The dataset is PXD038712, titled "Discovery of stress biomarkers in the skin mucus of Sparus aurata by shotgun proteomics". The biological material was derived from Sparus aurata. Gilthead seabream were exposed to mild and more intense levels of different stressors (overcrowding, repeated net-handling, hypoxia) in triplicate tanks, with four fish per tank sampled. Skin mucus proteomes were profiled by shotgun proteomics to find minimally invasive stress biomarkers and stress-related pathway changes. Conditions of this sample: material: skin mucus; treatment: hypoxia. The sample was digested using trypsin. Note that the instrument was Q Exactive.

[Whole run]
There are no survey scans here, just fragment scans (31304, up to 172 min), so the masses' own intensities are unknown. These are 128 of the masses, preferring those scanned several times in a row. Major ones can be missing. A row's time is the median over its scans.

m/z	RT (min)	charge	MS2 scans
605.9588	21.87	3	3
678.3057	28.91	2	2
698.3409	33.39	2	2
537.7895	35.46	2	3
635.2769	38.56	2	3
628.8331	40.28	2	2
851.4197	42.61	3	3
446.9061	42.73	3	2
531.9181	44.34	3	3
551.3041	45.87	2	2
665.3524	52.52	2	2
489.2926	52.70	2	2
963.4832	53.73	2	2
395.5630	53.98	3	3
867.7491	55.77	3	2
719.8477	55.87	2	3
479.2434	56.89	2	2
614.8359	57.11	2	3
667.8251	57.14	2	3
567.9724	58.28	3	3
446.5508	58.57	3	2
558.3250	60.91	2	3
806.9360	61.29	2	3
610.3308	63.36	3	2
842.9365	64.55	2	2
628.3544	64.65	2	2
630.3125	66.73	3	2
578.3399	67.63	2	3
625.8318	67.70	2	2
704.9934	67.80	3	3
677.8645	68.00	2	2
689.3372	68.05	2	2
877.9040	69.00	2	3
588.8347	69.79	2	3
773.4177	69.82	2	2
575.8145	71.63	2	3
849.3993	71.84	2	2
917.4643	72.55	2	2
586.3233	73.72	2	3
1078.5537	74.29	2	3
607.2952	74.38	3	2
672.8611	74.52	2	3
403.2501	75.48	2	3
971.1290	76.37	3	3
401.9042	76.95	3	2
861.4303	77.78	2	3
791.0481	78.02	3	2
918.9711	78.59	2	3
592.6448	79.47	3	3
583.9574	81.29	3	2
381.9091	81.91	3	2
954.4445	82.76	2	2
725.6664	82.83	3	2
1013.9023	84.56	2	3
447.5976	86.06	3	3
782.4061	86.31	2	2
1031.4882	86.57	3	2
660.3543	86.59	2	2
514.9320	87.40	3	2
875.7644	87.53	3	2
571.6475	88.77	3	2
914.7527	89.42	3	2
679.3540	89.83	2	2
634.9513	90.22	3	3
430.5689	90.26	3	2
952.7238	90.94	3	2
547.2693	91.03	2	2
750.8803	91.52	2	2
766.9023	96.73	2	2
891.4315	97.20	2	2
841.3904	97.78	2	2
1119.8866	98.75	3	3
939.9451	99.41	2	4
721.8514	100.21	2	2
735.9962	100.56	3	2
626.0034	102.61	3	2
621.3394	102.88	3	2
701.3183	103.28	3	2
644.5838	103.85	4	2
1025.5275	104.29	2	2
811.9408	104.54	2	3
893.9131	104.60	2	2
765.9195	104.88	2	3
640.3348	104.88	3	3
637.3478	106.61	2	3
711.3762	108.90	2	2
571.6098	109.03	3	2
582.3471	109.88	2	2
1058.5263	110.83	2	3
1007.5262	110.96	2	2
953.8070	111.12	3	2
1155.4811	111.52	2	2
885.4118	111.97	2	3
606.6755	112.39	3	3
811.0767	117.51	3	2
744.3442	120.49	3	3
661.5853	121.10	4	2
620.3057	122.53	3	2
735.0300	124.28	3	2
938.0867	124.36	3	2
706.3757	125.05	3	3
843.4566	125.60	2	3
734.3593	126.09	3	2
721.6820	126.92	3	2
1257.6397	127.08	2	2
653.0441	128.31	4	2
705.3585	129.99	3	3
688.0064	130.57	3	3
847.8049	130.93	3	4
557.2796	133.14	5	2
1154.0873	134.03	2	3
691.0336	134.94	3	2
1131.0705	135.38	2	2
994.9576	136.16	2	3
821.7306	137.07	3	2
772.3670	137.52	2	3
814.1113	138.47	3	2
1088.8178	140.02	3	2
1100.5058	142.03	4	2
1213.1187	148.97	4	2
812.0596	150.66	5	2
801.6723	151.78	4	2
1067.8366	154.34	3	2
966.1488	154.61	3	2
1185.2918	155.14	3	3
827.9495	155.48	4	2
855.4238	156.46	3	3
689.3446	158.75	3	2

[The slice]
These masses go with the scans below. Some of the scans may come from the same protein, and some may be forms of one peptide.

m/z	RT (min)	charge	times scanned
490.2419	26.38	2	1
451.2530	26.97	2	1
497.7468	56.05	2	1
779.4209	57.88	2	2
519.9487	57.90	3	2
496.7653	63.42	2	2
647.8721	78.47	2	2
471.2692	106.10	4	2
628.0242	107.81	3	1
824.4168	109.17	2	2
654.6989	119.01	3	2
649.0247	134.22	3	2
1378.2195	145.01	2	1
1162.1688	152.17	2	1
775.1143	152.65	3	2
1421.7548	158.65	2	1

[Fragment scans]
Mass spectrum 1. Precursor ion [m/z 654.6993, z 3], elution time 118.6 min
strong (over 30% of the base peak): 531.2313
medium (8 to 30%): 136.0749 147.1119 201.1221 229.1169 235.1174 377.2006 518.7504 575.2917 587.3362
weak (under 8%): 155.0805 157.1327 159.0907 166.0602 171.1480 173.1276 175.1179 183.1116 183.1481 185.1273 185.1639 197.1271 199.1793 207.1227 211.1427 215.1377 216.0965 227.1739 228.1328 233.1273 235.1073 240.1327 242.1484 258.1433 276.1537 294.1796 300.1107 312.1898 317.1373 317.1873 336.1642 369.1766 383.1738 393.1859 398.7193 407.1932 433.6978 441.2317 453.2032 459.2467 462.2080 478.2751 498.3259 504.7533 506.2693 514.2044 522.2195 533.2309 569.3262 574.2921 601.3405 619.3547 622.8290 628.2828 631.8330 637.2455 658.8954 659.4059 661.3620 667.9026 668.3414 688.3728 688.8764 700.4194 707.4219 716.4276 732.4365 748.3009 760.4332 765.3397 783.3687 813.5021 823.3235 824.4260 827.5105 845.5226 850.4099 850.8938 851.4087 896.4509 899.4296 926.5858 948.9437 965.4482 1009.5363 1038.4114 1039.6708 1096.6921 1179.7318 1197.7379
Ranked matches:
#1 C[Carbamidomethyl]RVDPHTGLLLLPITEK (prob. 0.99)
From: Desmoplakin b (LOC115591463, A0A671W225)
Peak identities: 147.1119 [y1] | 183.1481 [int(LP-CO)] | 197.1271 [int(IT-H2O)] | 199.1793 [int(LL-CO)] | 207.1227 [int(PH-CO)] | 211.1427 [int(LP)] | 215.1377 [int(IT)] | 227.1739 [int(LL)] | 235.1174 [int(PH)] | 258.1433 [y2-H2O] | 276.1537 [y2] | 294.1796 [int(PIT-H2O)] | 300.1107 [b2-NH3] | 312.1898 [int(PIT)] | 317.1373 [b2] | 336.1642 [int(PHT)] | 377.2006 [y3] | 383.1738 [b6++] | 393.1859 [int(PHTG)] | 433.6978 [b7++] | 441.2317 [int(PITE)] | 453.2032 [b8-H2O++] | 462.2080 [b8++] | 506.2693 [int(PHTGL)] | 514.2044 [b4-NH3] | 518.7504 [b9++] | 531.2313 [b4] | 569.3262 [y5-H2O] | 575.2917 [b10++] | 587.3362 [y5] | 619.3547 [int(PHTGLL)] | 622.8290 [b11-H2O++] | 628.2828 [b5] | 631.8330 [b11++] | 658.8954 [y12-H2O++] | 667.9026 [y12++] | 688.3728 [b12++] | 688.8764 [b12++ M+1] | 700.4194 [y6] | 707.4219 [y13-H2O++] | 716.4276 [y13++] | 765.3397 [b6] | 813.5021 [y7] | 926.5858 [y8] | 1039.6708 [y9] | 1096.6921 [y10] | 1179.7318 [y11-H2O] | 1197.7379 [y11]

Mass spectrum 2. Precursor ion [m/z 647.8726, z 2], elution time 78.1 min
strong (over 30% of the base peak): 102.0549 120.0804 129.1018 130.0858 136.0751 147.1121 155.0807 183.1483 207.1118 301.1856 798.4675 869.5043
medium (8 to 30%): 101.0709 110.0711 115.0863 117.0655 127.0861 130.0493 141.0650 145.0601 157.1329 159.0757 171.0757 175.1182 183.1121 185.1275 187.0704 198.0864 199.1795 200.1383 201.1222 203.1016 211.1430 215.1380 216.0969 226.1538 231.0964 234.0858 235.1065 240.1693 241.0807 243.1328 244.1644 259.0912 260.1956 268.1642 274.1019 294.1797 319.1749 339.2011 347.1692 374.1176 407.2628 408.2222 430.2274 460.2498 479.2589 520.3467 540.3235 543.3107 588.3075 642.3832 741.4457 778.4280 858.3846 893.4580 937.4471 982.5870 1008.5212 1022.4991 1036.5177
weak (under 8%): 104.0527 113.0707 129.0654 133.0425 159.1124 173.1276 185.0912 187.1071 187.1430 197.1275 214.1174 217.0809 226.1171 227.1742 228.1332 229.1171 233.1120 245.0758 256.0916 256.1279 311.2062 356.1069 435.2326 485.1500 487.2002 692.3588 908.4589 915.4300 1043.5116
Ranked matches:
#1 GTGPIAGVVIEGPK (prob. 0.99)
From: Desmoplakin b (LOC115591463, A0A671W225)
Peak identities: 102.0549 [E immonium] | 129.1018 [y1-H2O] | 130.0858 [y1-NH3] | 141.0650 [b2-H2O] | 147.1121 [y1] | 159.0757 [b2] | 198.0864 [b3-H2O] | 216.0969 [b3] | 226.1538 [y2-H2O] | 228.1332 [int(AGV)] | 244.1644 [y2] | 256.1279 [int(TGP)] | 268.1642 [int(GPI)] | 301.1856 [y3] | 339.2011 [int(GPIA)] | 408.2222 [b5-H2O] | 430.2274 [y4] | 479.2589 [b6-H2O] | 540.3235 [y11++] | 543.3107 [y5] | 642.3832 [y6] | 741.4457 [y7] | 798.4675 [y8] | 869.5043 [y9] | 982.5870 [y10]

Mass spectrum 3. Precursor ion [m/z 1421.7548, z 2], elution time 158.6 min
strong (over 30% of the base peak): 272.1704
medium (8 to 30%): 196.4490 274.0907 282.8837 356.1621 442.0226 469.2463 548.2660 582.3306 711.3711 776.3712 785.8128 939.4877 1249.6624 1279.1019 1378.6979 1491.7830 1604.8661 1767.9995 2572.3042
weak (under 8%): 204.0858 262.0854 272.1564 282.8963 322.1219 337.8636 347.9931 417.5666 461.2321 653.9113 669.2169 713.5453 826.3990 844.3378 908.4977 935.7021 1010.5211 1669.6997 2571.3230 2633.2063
Ranked matches:
#1 [Gln->pyro-Glu]-QMLLLEDIADLLLEAQAATGHIIDPR (prob. 0.99)
From: Desmoplakin b (LOC115591463, A0A671W225)
Peak identities: 272.1704 [y2] | 356.1621 [b3] | 469.2463 [b4] | 582.3306 [b5] | 711.3711 [b6] | 826.3990 [b7] | 908.4977 [y8] | 939.4877 [b8] | 1010.5211 [b9] | 1249.6624 [y12] | 1378.6979 [y13] | 1491.7830 [y14] | 1604.8661 [y15] | 2571.3230 [b24]

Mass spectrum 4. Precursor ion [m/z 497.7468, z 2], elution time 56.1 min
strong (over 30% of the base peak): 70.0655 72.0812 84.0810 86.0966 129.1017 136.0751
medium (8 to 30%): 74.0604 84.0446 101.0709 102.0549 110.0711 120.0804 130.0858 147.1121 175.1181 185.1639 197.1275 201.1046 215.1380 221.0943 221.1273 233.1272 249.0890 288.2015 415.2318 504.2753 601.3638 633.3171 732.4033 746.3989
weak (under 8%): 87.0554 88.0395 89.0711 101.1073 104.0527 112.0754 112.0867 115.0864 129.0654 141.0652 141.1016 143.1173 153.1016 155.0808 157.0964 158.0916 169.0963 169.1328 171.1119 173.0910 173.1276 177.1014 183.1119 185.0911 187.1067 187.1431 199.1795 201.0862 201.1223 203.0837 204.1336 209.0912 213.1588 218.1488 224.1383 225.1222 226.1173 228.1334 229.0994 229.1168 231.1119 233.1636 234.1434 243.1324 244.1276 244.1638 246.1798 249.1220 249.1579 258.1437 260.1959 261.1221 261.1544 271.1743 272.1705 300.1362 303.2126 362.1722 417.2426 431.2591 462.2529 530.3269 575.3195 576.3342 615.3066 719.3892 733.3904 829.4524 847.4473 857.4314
Ranked matches:
#1 M[Oxidation]TLESELR (prob. 0.99)
From: Desmoplakin b (LOC115591463, A0A671W225)
Peak identities: 74.0604 [T immonium] | 84.0446 [E-H2O immonium] | 86.0966 [L/I immonium] | 102.0549 [E immonium] | 104.0527 [M immonium] | 112.0867 [R-NH3 immonium] | 158.0916 [y1-NH3] | 175.1181 [y1] | 185.0911 [b2-CH4SO] | 221.0943 [a2] | 244.1276 [y4-NH3++] | 249.0890 [b2] | 271.1743 [y2-NH3] | 288.2015 [y2] | 362.1722 [b3] | 417.2426 [y3] | 504.2753 [y4] | 615.3066 [y5-H2O] | 633.3171 [y5] | 746.3989 [y6] | 847.4473 [y7]
Probably mixed in: YPMAVGLNK (2+), giving 147.1121 [y1] | 261.1221 [b2] | 261.1544 [y2] | 431.2591 [y4] | 530.3269 [y5] | 601.3638 [y6] | 732.4033 [y7] | 829.4524 [y8]

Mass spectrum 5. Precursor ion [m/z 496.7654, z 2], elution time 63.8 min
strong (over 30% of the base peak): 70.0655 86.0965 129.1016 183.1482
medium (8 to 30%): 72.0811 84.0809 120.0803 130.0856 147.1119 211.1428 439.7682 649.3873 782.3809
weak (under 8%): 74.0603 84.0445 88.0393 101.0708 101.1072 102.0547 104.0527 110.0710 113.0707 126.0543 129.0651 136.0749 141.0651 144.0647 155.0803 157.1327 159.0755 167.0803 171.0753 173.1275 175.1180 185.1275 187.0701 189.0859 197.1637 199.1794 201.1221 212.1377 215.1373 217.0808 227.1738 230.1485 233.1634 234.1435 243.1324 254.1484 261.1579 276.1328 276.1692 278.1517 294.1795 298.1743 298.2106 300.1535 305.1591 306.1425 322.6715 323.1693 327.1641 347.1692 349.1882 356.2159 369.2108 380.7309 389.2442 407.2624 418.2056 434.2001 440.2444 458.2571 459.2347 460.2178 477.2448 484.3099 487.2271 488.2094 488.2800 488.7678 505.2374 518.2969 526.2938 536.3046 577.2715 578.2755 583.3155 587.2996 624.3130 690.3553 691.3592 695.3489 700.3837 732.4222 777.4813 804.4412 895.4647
Ranked matches:
#1 PLSAFQAMK (prob. 0.99)
From: Desmoplakin b (LOC115591463, A0A671W225)
Peak identities: 70.0655 [P immonium] | 84.0445 [Q-NH3 immonium] | 84.0809 [K-NH3 immonium] | 86.0965 [L/I immonium] | 101.0708 [Q immonium] | 101.1072 [K immonium] | 104.0527 [M immonium] | 120.0803 [F immonium] | 129.1016 [y1-H2O] | 130.0856 [y1-NH3] | 141.0651 [int(SA-H2O)] | 147.1119 [y1] | 159.0755 [int(SA)] | 173.1275 [int(LS-CO)] | 183.1482 [a2] | 201.1221 [int(LS)] | 211.1428 [b2] | 276.1328 [int(FQ)] | 278.1517 [y2] | 298.1743 [b3] | 306.1425 [int(SAF)] | 347.1692 [int(AFQ)] | 349.1882 [y3] | 369.2108 [b4] | 418.2056 [int(AFQA)] | 434.2001 [int(SAFQ)] | 459.2347 [y4-H2O] | 460.2178 [y4-NH3] | 477.2448 [y4] | 624.3130 [y5] | 695.3489 [y6] | 782.3809 [y7] | 895.4647 [y8]

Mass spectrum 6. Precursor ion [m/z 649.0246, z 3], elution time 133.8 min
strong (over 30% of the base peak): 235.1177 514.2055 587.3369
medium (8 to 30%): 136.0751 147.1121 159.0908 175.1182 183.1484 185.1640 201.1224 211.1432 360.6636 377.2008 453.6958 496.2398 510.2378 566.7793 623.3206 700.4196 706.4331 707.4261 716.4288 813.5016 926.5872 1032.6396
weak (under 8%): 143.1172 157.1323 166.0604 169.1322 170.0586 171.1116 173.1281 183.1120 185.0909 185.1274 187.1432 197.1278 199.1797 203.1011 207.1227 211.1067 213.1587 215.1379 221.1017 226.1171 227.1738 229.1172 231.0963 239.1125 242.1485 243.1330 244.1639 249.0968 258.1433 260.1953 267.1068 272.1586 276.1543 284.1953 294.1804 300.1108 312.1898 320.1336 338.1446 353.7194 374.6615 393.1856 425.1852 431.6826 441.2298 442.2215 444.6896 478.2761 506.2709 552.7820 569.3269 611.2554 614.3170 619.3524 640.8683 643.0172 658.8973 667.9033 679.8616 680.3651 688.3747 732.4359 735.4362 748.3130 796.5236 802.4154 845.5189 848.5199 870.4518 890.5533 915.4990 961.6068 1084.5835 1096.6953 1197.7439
Relative to scan 1, this peptide measures about 17.02 Da lighter. The peaks in common include scan 1's y5, y6, y7, y8, y10, y11, y12++ and y13++. Moved by the same mass, divided by the ion's charge: scan 1's b2 to 300.1108, b4 to 514.2055, b5 to 611.2554, b6 to 748.3130, b6++ to 374.6615.
Ranked matches:
#1 C[Pyro-carbamidomethyl]RVDPHTGLLLLPITEK (prob. 0.75)
From: Desmoplakin b (LOC115591463, A0A671W225), if the peptide is right
Peak identities: 143.1172 [int(GL-CO)] | 147.1121 [y1] | 171.1116 [int(GL)] | 183.1484 [int(LP-CO)] | 187.1432 [int(IT-CO)] | 197.1278 [int(IT-H2O)] | 199.1797 [int(LL-CO)] | 203.1011 [int(TE-CO)] | 207.1227 [int(PH-CO)] | 211.1432 [int(LP)] | 215.1379 [int(IT)] | 221.1017 [int(HT-H2O)] | 227.1738 [int(LL)] | 231.0963 [int(TE)] | 235.1177 [int(PH)] | 239.1125 [int(HT)] | 258.1433 [y2-H2O] | 272.1586 [int(TGL)] | 276.1543 [y2] | 284.1953 [int(GLL)] | 294.1804 [int(PIT-H2O)] | 300.1108 [b2] | 312.1898 [int(PIT)] | 374.6615 [b6++] | 377.2008 [y3] | 393.1856 [int(PHTG)] | 425.1852 [b7++] | 441.2298 [int(PITE)] | 444.6896 [b8-H2O++] | 453.6958 [b8++] | 506.2709 [int(PHTGL)] | 510.2378 [b9++] | 514.2055 [b4] | 566.7793 [b10++] | 569.3269 [y5-H2O] | 587.3369 [y5] | 611.2554 [b5] | 614.3170 [b11-H2O++] | 619.3524 [int(PHTGLL)] | 623.3206 [b11++] | 643.0172 [prec-H2O+++] | 658.8973 [y12-H2O++] | 667.9033 [y12++] | 679.8616 [b12++] | 680.3651 [b12++ M+1] | 700.4196 [y6] | 707.4261 [y13-H2O++] | 716.4288 [y13++] | 748.3130 [b6] | 813.5016 [y7] | 926.5872 [y8] | 1096.6953 [y10] | 1197.7439 [y11]

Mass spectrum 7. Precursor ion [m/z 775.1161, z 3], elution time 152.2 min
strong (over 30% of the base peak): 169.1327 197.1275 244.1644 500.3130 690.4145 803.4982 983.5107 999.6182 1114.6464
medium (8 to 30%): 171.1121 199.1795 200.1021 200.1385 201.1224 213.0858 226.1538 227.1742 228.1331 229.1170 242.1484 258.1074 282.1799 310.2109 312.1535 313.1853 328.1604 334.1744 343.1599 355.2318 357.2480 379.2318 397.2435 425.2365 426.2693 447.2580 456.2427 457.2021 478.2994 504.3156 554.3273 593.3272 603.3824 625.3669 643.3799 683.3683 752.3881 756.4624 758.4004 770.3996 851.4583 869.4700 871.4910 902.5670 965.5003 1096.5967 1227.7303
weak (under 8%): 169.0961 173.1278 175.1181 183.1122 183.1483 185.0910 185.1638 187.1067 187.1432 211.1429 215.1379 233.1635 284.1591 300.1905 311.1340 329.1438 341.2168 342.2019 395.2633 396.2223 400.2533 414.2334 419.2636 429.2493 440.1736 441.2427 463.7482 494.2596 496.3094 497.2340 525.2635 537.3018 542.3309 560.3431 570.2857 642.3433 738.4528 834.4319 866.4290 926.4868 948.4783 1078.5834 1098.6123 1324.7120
Ranked matches:
#1 LLQAQESVGGILDPVLSVFLPK (prob. 0.99)
From: Desmoplakin b (LOC115591463, A0A671W225)
Peak identities: 169.0961 [int(SV-H2O)] | 169.1327 [int(PV-CO)] | 171.1121 [int(GI)] | 173.1278 [int(LS-CO)] | 183.1122 [int(LS-H2O)] | 183.1483 [int(LP-CO)] | 185.0910 [int(DP-CO)] | 187.1067 [int(SV)] | 197.1275 [int(PV)] | 199.1795 [a2] | 200.1021 [int(QA)] | 201.1224 [int(LS)] | 211.1429 [int(LP)] | 213.0858 [int(DP)] | 226.1538 [y2-H2O] | 227.1742 [b2] | 228.1331 [int(GGI)] | 229.1170 [int(LD)] | 242.1484 [int(LQ)] | 244.1644 [y2] | 258.1074 [int(QE)] | 282.1799 [int(VLS-H2O)] | 300.1905 [int(VLS)] | 310.2109 [int(PVL)] | 311.1340 [int(AQE-H2O)] | 312.1535 [int(DPV)] | 313.1853 [int(LQA)] | 328.1604 [int(QAQ)] | 329.1438 [int(AQE)] | 334.1744 [int(SVF)] | 341.2168 [int(GGIL)] | 342.2019 [int(ILD)] | 355.2318 [b3] | 357.2480 [y3] | 397.2435 [int(PVLS)] | 425.2365 [int(LDPV)] | 426.2693 [b4] | 441.2427 [int(LQAQ)] | 447.2580 [int(LSVF)] | 457.2021 [int(QAQE)] | 496.3094 [int(PVLSV)] | 500.3130 [y9++] | 504.3156 [y4] | 537.3018 [b5-NH3] | 554.3273 [b5] | 603.3824 [y5] | 643.3799 [int(PVLSVF)] | 683.3683 [b6] | 690.4145 [y6] | 752.3881 [b7-H2O] | 770.3996 [b7] | 803.4982 [y7] | 851.4583 [b8-H2O] | 869.4700 [b8] | 902.5670 [y8] | 926.4868 [b9] | 965.5003 [b10-H2O] | 983.5107 [b10] | 999.6182 [y9] | 1078.5834 [b11-H2O] | 1096.5967 [b11] | 1114.6464 [y10] | 1227.7303 [y11] | 1324.7120 [b13]

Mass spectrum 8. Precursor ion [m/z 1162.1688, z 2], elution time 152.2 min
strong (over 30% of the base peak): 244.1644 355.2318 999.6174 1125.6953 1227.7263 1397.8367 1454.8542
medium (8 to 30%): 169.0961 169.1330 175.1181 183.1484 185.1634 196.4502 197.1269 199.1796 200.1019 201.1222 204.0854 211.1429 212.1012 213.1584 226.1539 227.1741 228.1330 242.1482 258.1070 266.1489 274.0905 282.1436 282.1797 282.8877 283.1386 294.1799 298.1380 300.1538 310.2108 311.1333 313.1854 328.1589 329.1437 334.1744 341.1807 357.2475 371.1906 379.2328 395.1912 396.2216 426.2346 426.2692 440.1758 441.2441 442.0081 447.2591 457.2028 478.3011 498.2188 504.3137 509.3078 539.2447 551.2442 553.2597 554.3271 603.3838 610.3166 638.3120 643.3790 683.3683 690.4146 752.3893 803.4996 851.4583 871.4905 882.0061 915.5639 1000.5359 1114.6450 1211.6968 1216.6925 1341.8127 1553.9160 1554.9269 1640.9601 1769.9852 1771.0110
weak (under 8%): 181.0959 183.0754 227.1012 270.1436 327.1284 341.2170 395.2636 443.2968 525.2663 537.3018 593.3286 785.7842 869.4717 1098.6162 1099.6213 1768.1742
Same neutral mass as scan 7, in a different charge state and at about the same time. Recurring here: scan 7's y3, y4, y5, y6, y7, y9, y10 and y11.
Ranked matches:
#1 LLQAQESVGGILDPVLSVFLPK (prob. 0.99)
From: Desmoplakin b (LOC115591463, A0A671W225)
Peak identities: 169.1330 [int(PV-CO)] | 183.1484 [int(LP-CO)] | 185.1634 [int(VL-CO)] | 197.1269 [int(PV)] | 199.1796 [a2] | 200.1019 [int(QA)] | 201.1222 [int(LS)] | 211.1429 [int(LP)] | 213.1584 [int(VL)] | 226.1539 [y2-H2O] | 227.1741 [b2] | 228.1330 [int(GGI)] | 242.1482 [int(LQ)] | 244.1644 [y2] | 258.1070 [int(QE)] | 310.2108 [int(PVL)] | 311.1333 [int(AQE-H2O)] | 313.1854 [int(LQA)] | 328.1589 [int(QAQ)] | 329.1437 [int(AQE)] | 334.1744 [int(SVF)] | 341.2170 [int(GGIL)] | 355.2318 [b3] | 357.2475 [y3] | 426.2692 [b4] | 441.2441 [int(LQAQ)] | 447.2591 [int(LSVF)] | 457.2028 [int(QAQE)] | 504.3137 [y4] | 537.3018 [b5-NH3] | 554.3271 [b5] | 603.3838 [y5] | 643.3790 [int(PVLSVF)] | 683.3683 [b6] | 690.4146 [y6] | 752.3893 [b7-H2O] | 803.4996 [y7] | 851.4583 [b8-H2O] | 869.4717 [b8] | 999.6174 [y9] | 1114.6450 [y10] | 1227.7263 [y11] | 1397.8367 [y13] | 1454.8542 [y14] | 1553.9160 [y15] | 1554.9269 [y15 M+1] | 1640.9601 [y16] | 1769.9852 [y17]

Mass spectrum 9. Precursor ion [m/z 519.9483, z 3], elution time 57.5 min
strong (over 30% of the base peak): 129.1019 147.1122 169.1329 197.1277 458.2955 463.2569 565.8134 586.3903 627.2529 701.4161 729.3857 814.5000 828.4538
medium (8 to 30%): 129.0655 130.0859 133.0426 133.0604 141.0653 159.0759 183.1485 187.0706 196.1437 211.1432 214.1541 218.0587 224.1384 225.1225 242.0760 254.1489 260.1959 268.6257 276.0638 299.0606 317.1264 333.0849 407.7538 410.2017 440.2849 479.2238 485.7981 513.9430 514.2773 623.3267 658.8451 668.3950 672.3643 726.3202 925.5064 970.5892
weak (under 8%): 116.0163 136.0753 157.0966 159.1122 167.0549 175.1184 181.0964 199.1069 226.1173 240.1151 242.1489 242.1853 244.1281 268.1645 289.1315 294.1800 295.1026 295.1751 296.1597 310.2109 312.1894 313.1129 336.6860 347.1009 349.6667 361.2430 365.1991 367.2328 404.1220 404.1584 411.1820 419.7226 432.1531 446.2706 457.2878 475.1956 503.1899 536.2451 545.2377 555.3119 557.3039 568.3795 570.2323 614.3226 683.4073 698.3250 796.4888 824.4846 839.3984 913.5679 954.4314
Ranked matches:
#1 QLADC[Carbamidomethyl]GVLDKPTLK (prob. 0.99)
From: Desmoplakin b (LOC115591463, A0A671W225)
Peak identities: 129.1019 [y1-H2O] | 130.0859 [y1-NH3] | 133.0426 [C(cam) immonium] | 147.1122 [y1] | 214.1541 [a2] | 224.1384 [b2-H2O] | 225.1225 [b2-NH3] | 242.1489 [b2] | 242.1853 [y2-H2O] | 260.1959 [y2] | 294.1800 [int(PTL-H2O)] | 295.1751 [b3-H2O] | 296.1597 [b3-NH3] | 312.1894 [int(PTL)] | 317.1264 [int(C[Carbamidomethyl]GV)] | 333.0849 [int(DC[Carbamidomethyl]G)] | 347.1009 [int(ADC[Carbamidomethyl])] | 361.2430 [y3] | 404.1220 [int(ADC[Carbamidomethyl]G)] | 407.7538 [y7++] | 410.2017 [b4-H2O] | 411.1820 [b4-NH3] | 432.1531 [int(DC[Carbamidomethyl]GV)] | 440.2849 [y4-H2O] | 457.2878 [y8++] | 458.2955 [y4] | 485.7981 [y9++] | 513.9430 [prec-H2O+++] | 514.2773 [prec-H2O+++ M+1] | 557.3039 [y10-NH3++] | 565.8134 [y10++] | 568.3795 [y5-H2O] | 570.2323 [b5-H2O] | 586.3903 [y5] | 614.3226 [y11-H2O++] | 623.3267 [y11++] | 627.2529 [b6-H2O] | 658.8451 [y12++] | 683.4073 [y6-H2O] | 701.4161 [y6] | 726.3202 [b7-H2O] | 796.4888 [y7-H2O] | 814.5000 [y7] | 839.3984 [b8-H2O] | 913.5679 [y8] | 954.4314 [b9-H2O] | 970.5892 [y9]
Probably mixed in: IPVGPETLGR (2+), giving 175.1184 [y1] | 211.1432 [b2] | 310.2109 [b3] | 367.2328 [b4] | 446.2706 [y4] | 672.3643 [y6] | 729.3857 [y7] | 828.4538 [y8] | 925.5064 [y9]

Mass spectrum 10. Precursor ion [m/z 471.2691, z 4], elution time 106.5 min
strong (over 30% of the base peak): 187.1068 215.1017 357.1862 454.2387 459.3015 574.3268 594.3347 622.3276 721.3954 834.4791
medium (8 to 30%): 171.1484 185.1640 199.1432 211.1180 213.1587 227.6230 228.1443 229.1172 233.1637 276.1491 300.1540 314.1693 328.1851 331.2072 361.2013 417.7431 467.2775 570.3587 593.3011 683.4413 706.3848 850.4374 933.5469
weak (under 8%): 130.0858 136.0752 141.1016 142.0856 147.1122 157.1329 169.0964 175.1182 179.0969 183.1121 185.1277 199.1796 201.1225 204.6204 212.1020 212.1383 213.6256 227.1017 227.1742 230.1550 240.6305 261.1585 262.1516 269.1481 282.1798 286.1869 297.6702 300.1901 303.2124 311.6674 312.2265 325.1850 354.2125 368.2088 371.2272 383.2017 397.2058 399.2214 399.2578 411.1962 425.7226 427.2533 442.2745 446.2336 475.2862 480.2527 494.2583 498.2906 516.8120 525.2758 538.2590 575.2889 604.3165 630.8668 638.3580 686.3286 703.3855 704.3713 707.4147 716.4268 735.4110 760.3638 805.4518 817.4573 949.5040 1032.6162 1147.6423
Ranked matches:
#1 AREPPALDVVIFDGVRK (prob. 0.99)
From: Desmoplakin b (LOC115591463, A0A671W225)
Peak identities: 130.0858 [y1-NH3] | 141.1016 [int(PA-CO)] | 147.1122 [y1] | 157.1329 [int(AL-CO)] | 169.0964 [int(PA)] | 171.1484 [int(VV-CO)] | 179.0969 [b3++] | 185.1277 [int(AL)] | 185.1640 [int(VI-CO)] | 187.1068 [int(DV-CO)] | 199.1432 [int(VV)] | 201.1225 [int(LD-CO)] | 211.1180 [b2-NH3] | 213.1587 [int(VI)] | 215.1017 [int(DV)] | 227.1017 [int(EP)] | 227.6230 [b4++] | 228.1443 [b2] | 229.1172 [int(LD)] | 230.1550 [y4++] | 233.1637 [int(IF-CO)] | 261.1585 [int(IF)] | 276.1491 [b5++] | 282.1798 [int(PAL)] | 286.1869 [y2-NH3] | 300.1540 [int(ALD)] | 303.2124 [y2] | 311.6674 [b6++] | 312.2265 [int(VVI)] | 314.1693 [int(DVV)] | 328.1851 [int(LDV)] | 357.1862 [b3] | 361.2013 [y6++] | 368.2088 [b7++] | 383.2017 [int(REP)] | 397.2058 [int(PALD)] | 399.2214 [int(ALDV)] | 417.7431 [y7++] | 425.7226 [b8++] | 427.2533 [int(LDVV)] | 442.2745 [y4-NH3] | 454.2387 [b4] | 459.3015 [y4] | 467.2775 [y8++] | 480.2527 [int(REPP)] | 494.2583 [int(PPALD)] | 516.8120 [y9++] | 574.3268 [y5] | 594.3347 [a6] | 604.3165 [b6-H2O] | 622.3276 [b6] | 630.8668 [y11++] | 703.3855 [y6-H2O] | 704.3713 [y6-NH3] | 707.4147 [a7] | 721.3954 [y6] | 735.4110 [b7] | 817.4573 [y7-NH3] | 834.4791 [y7] | 850.4374 [b8] | 933.5469 [y8] | 949.5040 [b9] | 1032.6162 [y9] | 1147.6423 [y10]

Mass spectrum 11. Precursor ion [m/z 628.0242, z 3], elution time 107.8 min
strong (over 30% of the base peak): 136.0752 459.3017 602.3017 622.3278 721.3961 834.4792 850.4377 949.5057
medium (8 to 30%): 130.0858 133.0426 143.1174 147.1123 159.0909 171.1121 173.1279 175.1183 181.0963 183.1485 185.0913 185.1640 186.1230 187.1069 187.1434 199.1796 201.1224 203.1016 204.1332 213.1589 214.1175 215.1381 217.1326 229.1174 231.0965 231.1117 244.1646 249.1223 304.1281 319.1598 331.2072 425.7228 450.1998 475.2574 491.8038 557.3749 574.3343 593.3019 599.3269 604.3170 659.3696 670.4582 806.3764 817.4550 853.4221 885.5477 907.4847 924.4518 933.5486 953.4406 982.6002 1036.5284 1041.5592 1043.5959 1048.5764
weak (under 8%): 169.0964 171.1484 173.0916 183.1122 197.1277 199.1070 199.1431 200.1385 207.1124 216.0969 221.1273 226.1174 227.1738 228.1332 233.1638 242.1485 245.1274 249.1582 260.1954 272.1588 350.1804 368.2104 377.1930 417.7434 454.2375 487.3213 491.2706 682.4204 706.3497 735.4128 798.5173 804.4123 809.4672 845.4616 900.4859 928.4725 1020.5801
The same neutral mass as scan 10, at another charge. Recurring here: scan 10's b9, y1, y4, y5, y6, y7, y7++ and y8.
Ranked matches:
#1 AREPPALDVVIFDGVRK (prob. 0.99)
From: Desmoplakin b (LOC115591463, A0A671W225)
Peak identities: 130.0858 [y1-NH3] | 147.1123 [y1] | 368.2104 [b7++] | 417.7434 [y7++] | 425.7228 [b8++] | 454.2375 [b4] | 459.3017 [y4] | 475.2574 [b9++] | 574.3343 [y5] | 604.3170 [b6-H2O] | 622.3278 [b6] | 721.3961 [y6] | 735.4128 [b7] | 817.4550 [y7-NH3] | 834.4792 [y7] | 850.4377 [b8] | 933.5486 [y8] | 949.5057 [b9] | 1020.5801 [a10] | 1048.5764 [b10]

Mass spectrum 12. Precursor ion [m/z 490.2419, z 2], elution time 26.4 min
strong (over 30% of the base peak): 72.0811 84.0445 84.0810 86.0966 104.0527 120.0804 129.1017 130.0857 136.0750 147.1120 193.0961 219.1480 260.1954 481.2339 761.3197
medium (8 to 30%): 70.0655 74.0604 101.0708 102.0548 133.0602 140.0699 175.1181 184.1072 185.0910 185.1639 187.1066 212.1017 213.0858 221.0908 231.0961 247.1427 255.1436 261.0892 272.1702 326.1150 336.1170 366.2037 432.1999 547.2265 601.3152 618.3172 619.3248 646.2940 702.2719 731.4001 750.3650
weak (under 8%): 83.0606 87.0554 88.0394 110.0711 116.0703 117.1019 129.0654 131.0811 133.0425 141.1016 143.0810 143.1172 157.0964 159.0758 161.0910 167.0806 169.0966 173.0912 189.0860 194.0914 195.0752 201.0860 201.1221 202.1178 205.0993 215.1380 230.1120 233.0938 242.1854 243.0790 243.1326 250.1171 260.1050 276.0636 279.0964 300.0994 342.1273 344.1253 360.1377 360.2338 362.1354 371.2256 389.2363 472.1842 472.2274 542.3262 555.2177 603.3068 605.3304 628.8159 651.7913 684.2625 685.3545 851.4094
Ranked matches:
#1 QTMETELK (prob. 0.99)
From: Desmoplakin b (LOC115591463, A0A671W225)
Peak identities: 74.0604 [T immonium] | 84.0445 [E-H2O immonium] | 84.0810 [K-NH3 immonium] | 86.0966 [L/I immonium] | 101.0708 [a1] | 102.0548 [E immonium] | 104.0527 [M immonium] | 129.1017 [y1-H2O] | 130.0857 [y1-NH3] | 147.1120 [y1] | 202.1178 [a2] | 212.1017 [b2-H2O] | 213.0858 [b2-NH3] | 230.1120 [b2] | 242.1854 [y2-H2O] | 260.1954 [y2] | 342.1273 [int(ETE-H2O)] | 344.1253 [b3-NH3] | 360.1377 [int(ETE)] | 362.1354 [int(TME)] | 371.2256 [y3-H2O] | 389.2363 [y3] | 472.1842 [b4-H2O] | 481.2339 [prec-H2O++] | 601.3152 [y5-H2O] | 619.3248 [y5] | 702.2719 [b6-H2O] | 750.3650 [y6] | 851.4094 [y7]
Probably mixed in: GYDVDC[Carbamidomethyl]PR (2+), giving 175.1181 [y1] | 221.0908 [b2] | 272.1702 [y2] | 336.1170 [b3] | 432.1999 [y3] | 547.2265 [y4] | 646.2940 [y5] | 761.3197 [y6]

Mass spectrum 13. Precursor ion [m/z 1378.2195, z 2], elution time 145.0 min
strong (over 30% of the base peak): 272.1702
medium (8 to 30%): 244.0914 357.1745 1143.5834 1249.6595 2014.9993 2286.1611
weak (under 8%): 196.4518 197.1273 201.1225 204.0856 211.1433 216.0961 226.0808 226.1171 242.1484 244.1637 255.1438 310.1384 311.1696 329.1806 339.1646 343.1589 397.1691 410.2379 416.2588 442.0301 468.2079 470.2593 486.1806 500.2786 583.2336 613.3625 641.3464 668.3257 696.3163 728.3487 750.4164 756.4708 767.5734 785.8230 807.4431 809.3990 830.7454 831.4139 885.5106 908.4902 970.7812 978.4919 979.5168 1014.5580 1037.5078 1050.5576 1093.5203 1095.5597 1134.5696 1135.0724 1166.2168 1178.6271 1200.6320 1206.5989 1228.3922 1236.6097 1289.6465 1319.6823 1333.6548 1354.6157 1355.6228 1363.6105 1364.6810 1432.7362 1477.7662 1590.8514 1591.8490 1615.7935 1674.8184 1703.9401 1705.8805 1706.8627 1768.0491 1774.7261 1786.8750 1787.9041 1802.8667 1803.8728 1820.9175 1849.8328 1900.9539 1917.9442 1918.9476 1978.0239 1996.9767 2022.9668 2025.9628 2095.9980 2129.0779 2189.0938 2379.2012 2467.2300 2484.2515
Ranked matches:
#1 ENLLPPDSADLLLDAQAATGHIIDPR (prob. 0.99)
From: Desmoplakin b (LOC115591463, A0A671W225)
Peak identities: 211.1433 [int(LP)] | 216.0961 [a2] | 226.0808 [b2-H2O] | 244.0914 [b2] | 255.1438 [y2-NH3] | 272.1702 [y2] | 310.1384 [int(PPD)] | 329.1806 [a3] | 339.1646 [b3-H2O] | 357.1745 [b3] | 397.1691 [int(PPDS)] | 468.2079 [int(PPDSA)] | 470.2593 [b4] | 486.1806 [int(PDSAD)] | 500.2786 [y4] | 583.2336 [int(PPDSAD)] | 613.3625 [y5] | 750.4164 [y6] | 807.4431 [y7] | 908.4902 [y8] | 979.5168 [y9] | 1050.5576 [y10] | 1134.5696 [y22-H2O++] | 1135.0724 [y22-NH3++] | 1143.5834 [y22++] | 1178.6271 [y11] | 1249.6595 [y12] | 1364.6810 [y13] | 1477.7662 [y14] | 1590.8514 [y15] | 1591.8490 [y15 M+1] | 1703.9401 [y16] | 2189.0938 [y21] | 2286.1611 [y22] | 2467.2300 [b24-NH3] | 2484.2515 [b24]

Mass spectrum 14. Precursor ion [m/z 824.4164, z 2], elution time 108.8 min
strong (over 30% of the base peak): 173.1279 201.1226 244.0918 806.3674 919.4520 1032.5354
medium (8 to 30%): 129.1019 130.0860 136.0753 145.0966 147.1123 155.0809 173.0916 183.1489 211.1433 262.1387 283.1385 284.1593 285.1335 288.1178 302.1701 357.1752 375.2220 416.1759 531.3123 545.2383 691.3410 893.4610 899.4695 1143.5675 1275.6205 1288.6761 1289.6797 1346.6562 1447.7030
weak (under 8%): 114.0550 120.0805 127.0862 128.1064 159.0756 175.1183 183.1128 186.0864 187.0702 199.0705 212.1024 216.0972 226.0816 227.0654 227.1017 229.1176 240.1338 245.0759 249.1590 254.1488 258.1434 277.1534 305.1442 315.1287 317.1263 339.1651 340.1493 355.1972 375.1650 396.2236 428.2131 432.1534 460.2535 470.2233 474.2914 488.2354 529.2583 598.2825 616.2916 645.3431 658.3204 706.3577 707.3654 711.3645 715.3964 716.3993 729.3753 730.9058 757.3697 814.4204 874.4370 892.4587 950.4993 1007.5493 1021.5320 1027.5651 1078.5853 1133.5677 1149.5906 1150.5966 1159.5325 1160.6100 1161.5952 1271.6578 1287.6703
Ranked matches:
#1 TVTADQLLDC[Carbamidomethyl]GVLDK (prob. 0.99)
From: Desmoplakin b (LOC115591463, A0A671W225)
Peak identities: 129.1019 [y1-H2O] | 130.0860 [y1-NH3] | 145.0966 [int(TA-CO)] | 147.1123 [y1] | 155.0809 [int(TA-H2O)] | 159.0756 [int(AD-CO)] | 173.0916 [int(TA)] | 173.1279 [a2] | 183.1128 [b2-H2O] | 187.0702 [int(AD)] | 201.1226 [b2] | 216.0972 [int(DQ-CO)] | 229.1176 [int(LD)] | 244.0918 [int(DQ)] | 262.1387 [y2] | 284.1593 [b3-H2O] | 288.1178 [int(TAD)] | 302.1701 [b3] | 315.1287 [int(ADQ)] | 317.1263 [int(C[Carbamidomethyl]GV)] | 355.1972 [b4-H2O] | 357.1752 [int(DQL)] | 375.2220 [y3] | 416.1759 [int(TADQ)] | 428.2131 [int(ADQL)] | 432.1534 [int(DC[Carbamidomethyl]GV)] | 470.2233 [b5-H2O] | 474.2914 [y4] | 488.2354 [b5] | 531.3123 [y5] | 598.2825 [b6-H2O] | 616.2916 [b6] | 691.3410 [y6] | 711.3645 [b7-H2O] | 729.3753 [b7] | 806.3674 [y7] | 919.4520 [y8] | 1032.5354 [y9] | 1143.5675 [y10-NH3] | 1275.6205 [y11] | 1346.6562 [y12] | 1447.7030 [y13]

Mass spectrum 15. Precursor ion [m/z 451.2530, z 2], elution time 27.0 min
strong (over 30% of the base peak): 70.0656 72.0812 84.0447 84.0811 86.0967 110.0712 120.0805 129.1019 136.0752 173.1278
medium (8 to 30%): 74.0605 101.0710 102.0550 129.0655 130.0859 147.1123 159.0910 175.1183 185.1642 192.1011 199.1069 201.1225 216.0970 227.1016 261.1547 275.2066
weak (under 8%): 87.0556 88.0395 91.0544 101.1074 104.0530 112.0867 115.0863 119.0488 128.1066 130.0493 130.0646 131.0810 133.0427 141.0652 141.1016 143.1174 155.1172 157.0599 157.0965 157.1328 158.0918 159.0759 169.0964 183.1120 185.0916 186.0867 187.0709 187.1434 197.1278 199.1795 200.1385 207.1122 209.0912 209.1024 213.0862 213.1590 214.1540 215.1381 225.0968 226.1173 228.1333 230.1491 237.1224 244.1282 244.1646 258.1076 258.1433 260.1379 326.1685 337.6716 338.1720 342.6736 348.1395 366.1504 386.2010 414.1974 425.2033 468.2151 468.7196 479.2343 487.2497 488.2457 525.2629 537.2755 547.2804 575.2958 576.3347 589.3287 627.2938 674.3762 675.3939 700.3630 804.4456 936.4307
Ranked matches:
#1 PEVSVDKK (prob. 0.40)
From: Desmoplakin b (LOC115591463, A0A671W225), if the peptide is right
Peak identities: 70.0656 [P immonium] | 72.0812 [V immonium] | 84.0447 [E-H2O immonium] | 84.0811 [K-NH3 immonium] | 88.0395 [D immonium] | 101.1074 [K immonium] | 102.0550 [E immonium] | 129.1019 [y1-H2O] | 130.0859 [y1-NH3] | 147.1123 [y1] | 199.1069 [a2] | 209.0912 [b2-H2O] | 227.1016 [b2] | 275.2066 [y2] | 326.1685 [b3] | 576.3347 [y5] | 627.2938 [b6] | 675.3939 [y6] | 804.4456 [y7]

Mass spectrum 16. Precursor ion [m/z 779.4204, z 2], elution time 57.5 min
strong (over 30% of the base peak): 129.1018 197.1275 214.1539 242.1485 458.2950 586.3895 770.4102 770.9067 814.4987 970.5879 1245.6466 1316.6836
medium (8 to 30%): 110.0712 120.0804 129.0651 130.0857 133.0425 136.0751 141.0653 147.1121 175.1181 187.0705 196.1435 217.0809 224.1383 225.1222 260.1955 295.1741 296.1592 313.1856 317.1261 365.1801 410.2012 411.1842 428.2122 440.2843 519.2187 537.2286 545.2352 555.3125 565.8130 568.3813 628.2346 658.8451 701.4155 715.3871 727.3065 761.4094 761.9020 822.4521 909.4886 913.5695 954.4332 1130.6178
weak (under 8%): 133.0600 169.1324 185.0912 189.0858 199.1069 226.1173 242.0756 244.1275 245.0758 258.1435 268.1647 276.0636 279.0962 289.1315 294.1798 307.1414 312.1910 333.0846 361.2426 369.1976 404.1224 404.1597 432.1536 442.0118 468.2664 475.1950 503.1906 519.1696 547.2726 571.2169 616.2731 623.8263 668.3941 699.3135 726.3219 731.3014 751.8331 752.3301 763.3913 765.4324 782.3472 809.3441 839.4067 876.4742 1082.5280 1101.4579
Same neutral mass as scan 9, at another charge and at about the same time. The peaks in common include that scan's y4, y5, y6, y7, y8, y9, y10++ and y12++.
Ranked matches:
#1 QLADC[Carbamidomethyl]GVLDKPTLK (prob. 0.99)
From: Desmoplakin b (LOC115591463, A0A671W225)
Peak identities: 129.1018 [y1-H2O] | 130.0857 [y1-NH3] | 133.0425 [C(cam) immonium] | 147.1121 [y1] | 187.0705 [int(AD)] | 199.1069 [int(PT)] | 214.1539 [a2] | 224.1383 [b2-H2O] | 225.1222 [b2-NH3] | 242.1485 [b2] | 244.1275 [int(DK)] | 260.1955 [y2] | 276.0636 [int(DC[Carbamidomethyl])] | 294.1798 [int(PTL-H2O)] | 295.1741 [b3-H2O] | 296.1592 [b3-NH3] | 312.1910 [int(PTL)] | 313.1856 [b3] | 317.1261 [int(C[Carbamidomethyl]GV)] | 333.0846 [int(DC[Carbamidomethyl]G)] | 361.2426 [y3] | 404.1224 [int(ADC[Carbamidomethyl]G)] | 410.2012 [b4-H2O] | 411.1842 [b4-NH3] | 428.2122 [b4] | 432.1536 [int(DC[Carbamidomethyl]GV)] | 440.2843 [y4-H2O] | 458.2950 [y4] | 565.8130 [y10++] | 568.3813 [y5-H2O] | 571.2169 [b5-NH3] | 586.3895 [y5] | 628.2346 [b6-NH3] | 658.8451 [y12++] | 701.4155 [y6] | 715.3871 [y13++] | 726.3219 [b7-H2O] | 727.3065 [b7-NH3] | 770.4102 [prec-H2O++] | 770.9067 [prec-NH3++] | 814.4987 [y7] | 839.4067 [b8-H2O] | 913.5695 [y8] | 954.4332 [b9-H2O] | 970.5879 [y9] | 1082.5280 [b10-H2O] | 1130.6178 [y10] | 1245.6466 [y11] | 1316.6836 [y12]

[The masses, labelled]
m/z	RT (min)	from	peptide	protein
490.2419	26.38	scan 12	QTMETELK	Desmoplakin b (A0A671W225)
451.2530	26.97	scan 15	PEVSVDKK (only a guess)	Desmoplakin b (A0A671W225), if the peptide is right
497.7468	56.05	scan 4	M[Oxidation]TLESELR	Desmoplakin b (A0A671W225)
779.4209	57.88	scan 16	QLADC[Carbamidomethyl]GVLDKPTLK	Desmoplakin b (A0A671W225)
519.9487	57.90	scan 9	QLADC[Carbamidomethyl]GVLDKPTLK	Desmoplakin b (A0A671W225)
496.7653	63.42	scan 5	PLSAFQAMK	Desmoplakin b (A0A671W225)
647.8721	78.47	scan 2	GTGPIAGVVIEGPK	Desmoplakin b (A0A671W225)
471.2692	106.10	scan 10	AREPPALDVVIFDGVRK	Desmoplakin b (A0A671W225)
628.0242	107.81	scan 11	AREPPALDVVIFDGVRK	Desmoplakin b (A0A671W225)
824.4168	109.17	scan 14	TVTADQLLDC[Carbamidomethyl]GVLDK	Desmoplakin b (A0A671W225)
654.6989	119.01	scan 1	C[Carbamidomethyl]RVDPHTGLLLLPITEK	Desmoplakin b (A0A671W225)
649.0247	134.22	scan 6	C[Pyro-carbamidomethyl]RVDPHTGLLLLPITEK (uncertain)	Desmoplakin b (A0A671W225), if the peptide is right
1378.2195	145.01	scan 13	ENLLPPDSADLLLDAQAATGHIIDPR	Desmoplakin b (A0A671W225)
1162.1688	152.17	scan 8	LLQAQESVGGILDPVLSVFLPK	Desmoplakin b (A0A671W225)
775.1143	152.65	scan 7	LLQAQESVGGILDPVLSVFLPK	Desmoplakin b (A0A671W225)
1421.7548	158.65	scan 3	[Gln->pyro-Glu]-QMLLLEDIADLLLEAQAATGHIIDPR	Desmoplakin b (A0A671W225)

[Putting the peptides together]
- Scans 1, 2, 3, 4, 5, 7, 8, 9, 10, 11, 12, 13, 14 and 16: 11 peptides of Desmoplakin b (LOC115591463, A0A671W225). These scans cover residues 1337-1344, 1428-1435, 1437-1468, 1494-1507, 1527-1552, 1594-1602, 1614-1635, 1677-1693, 1712-1725 and 1770-1795 of its 4676 residues. Scans 6 and 15 may belong here too.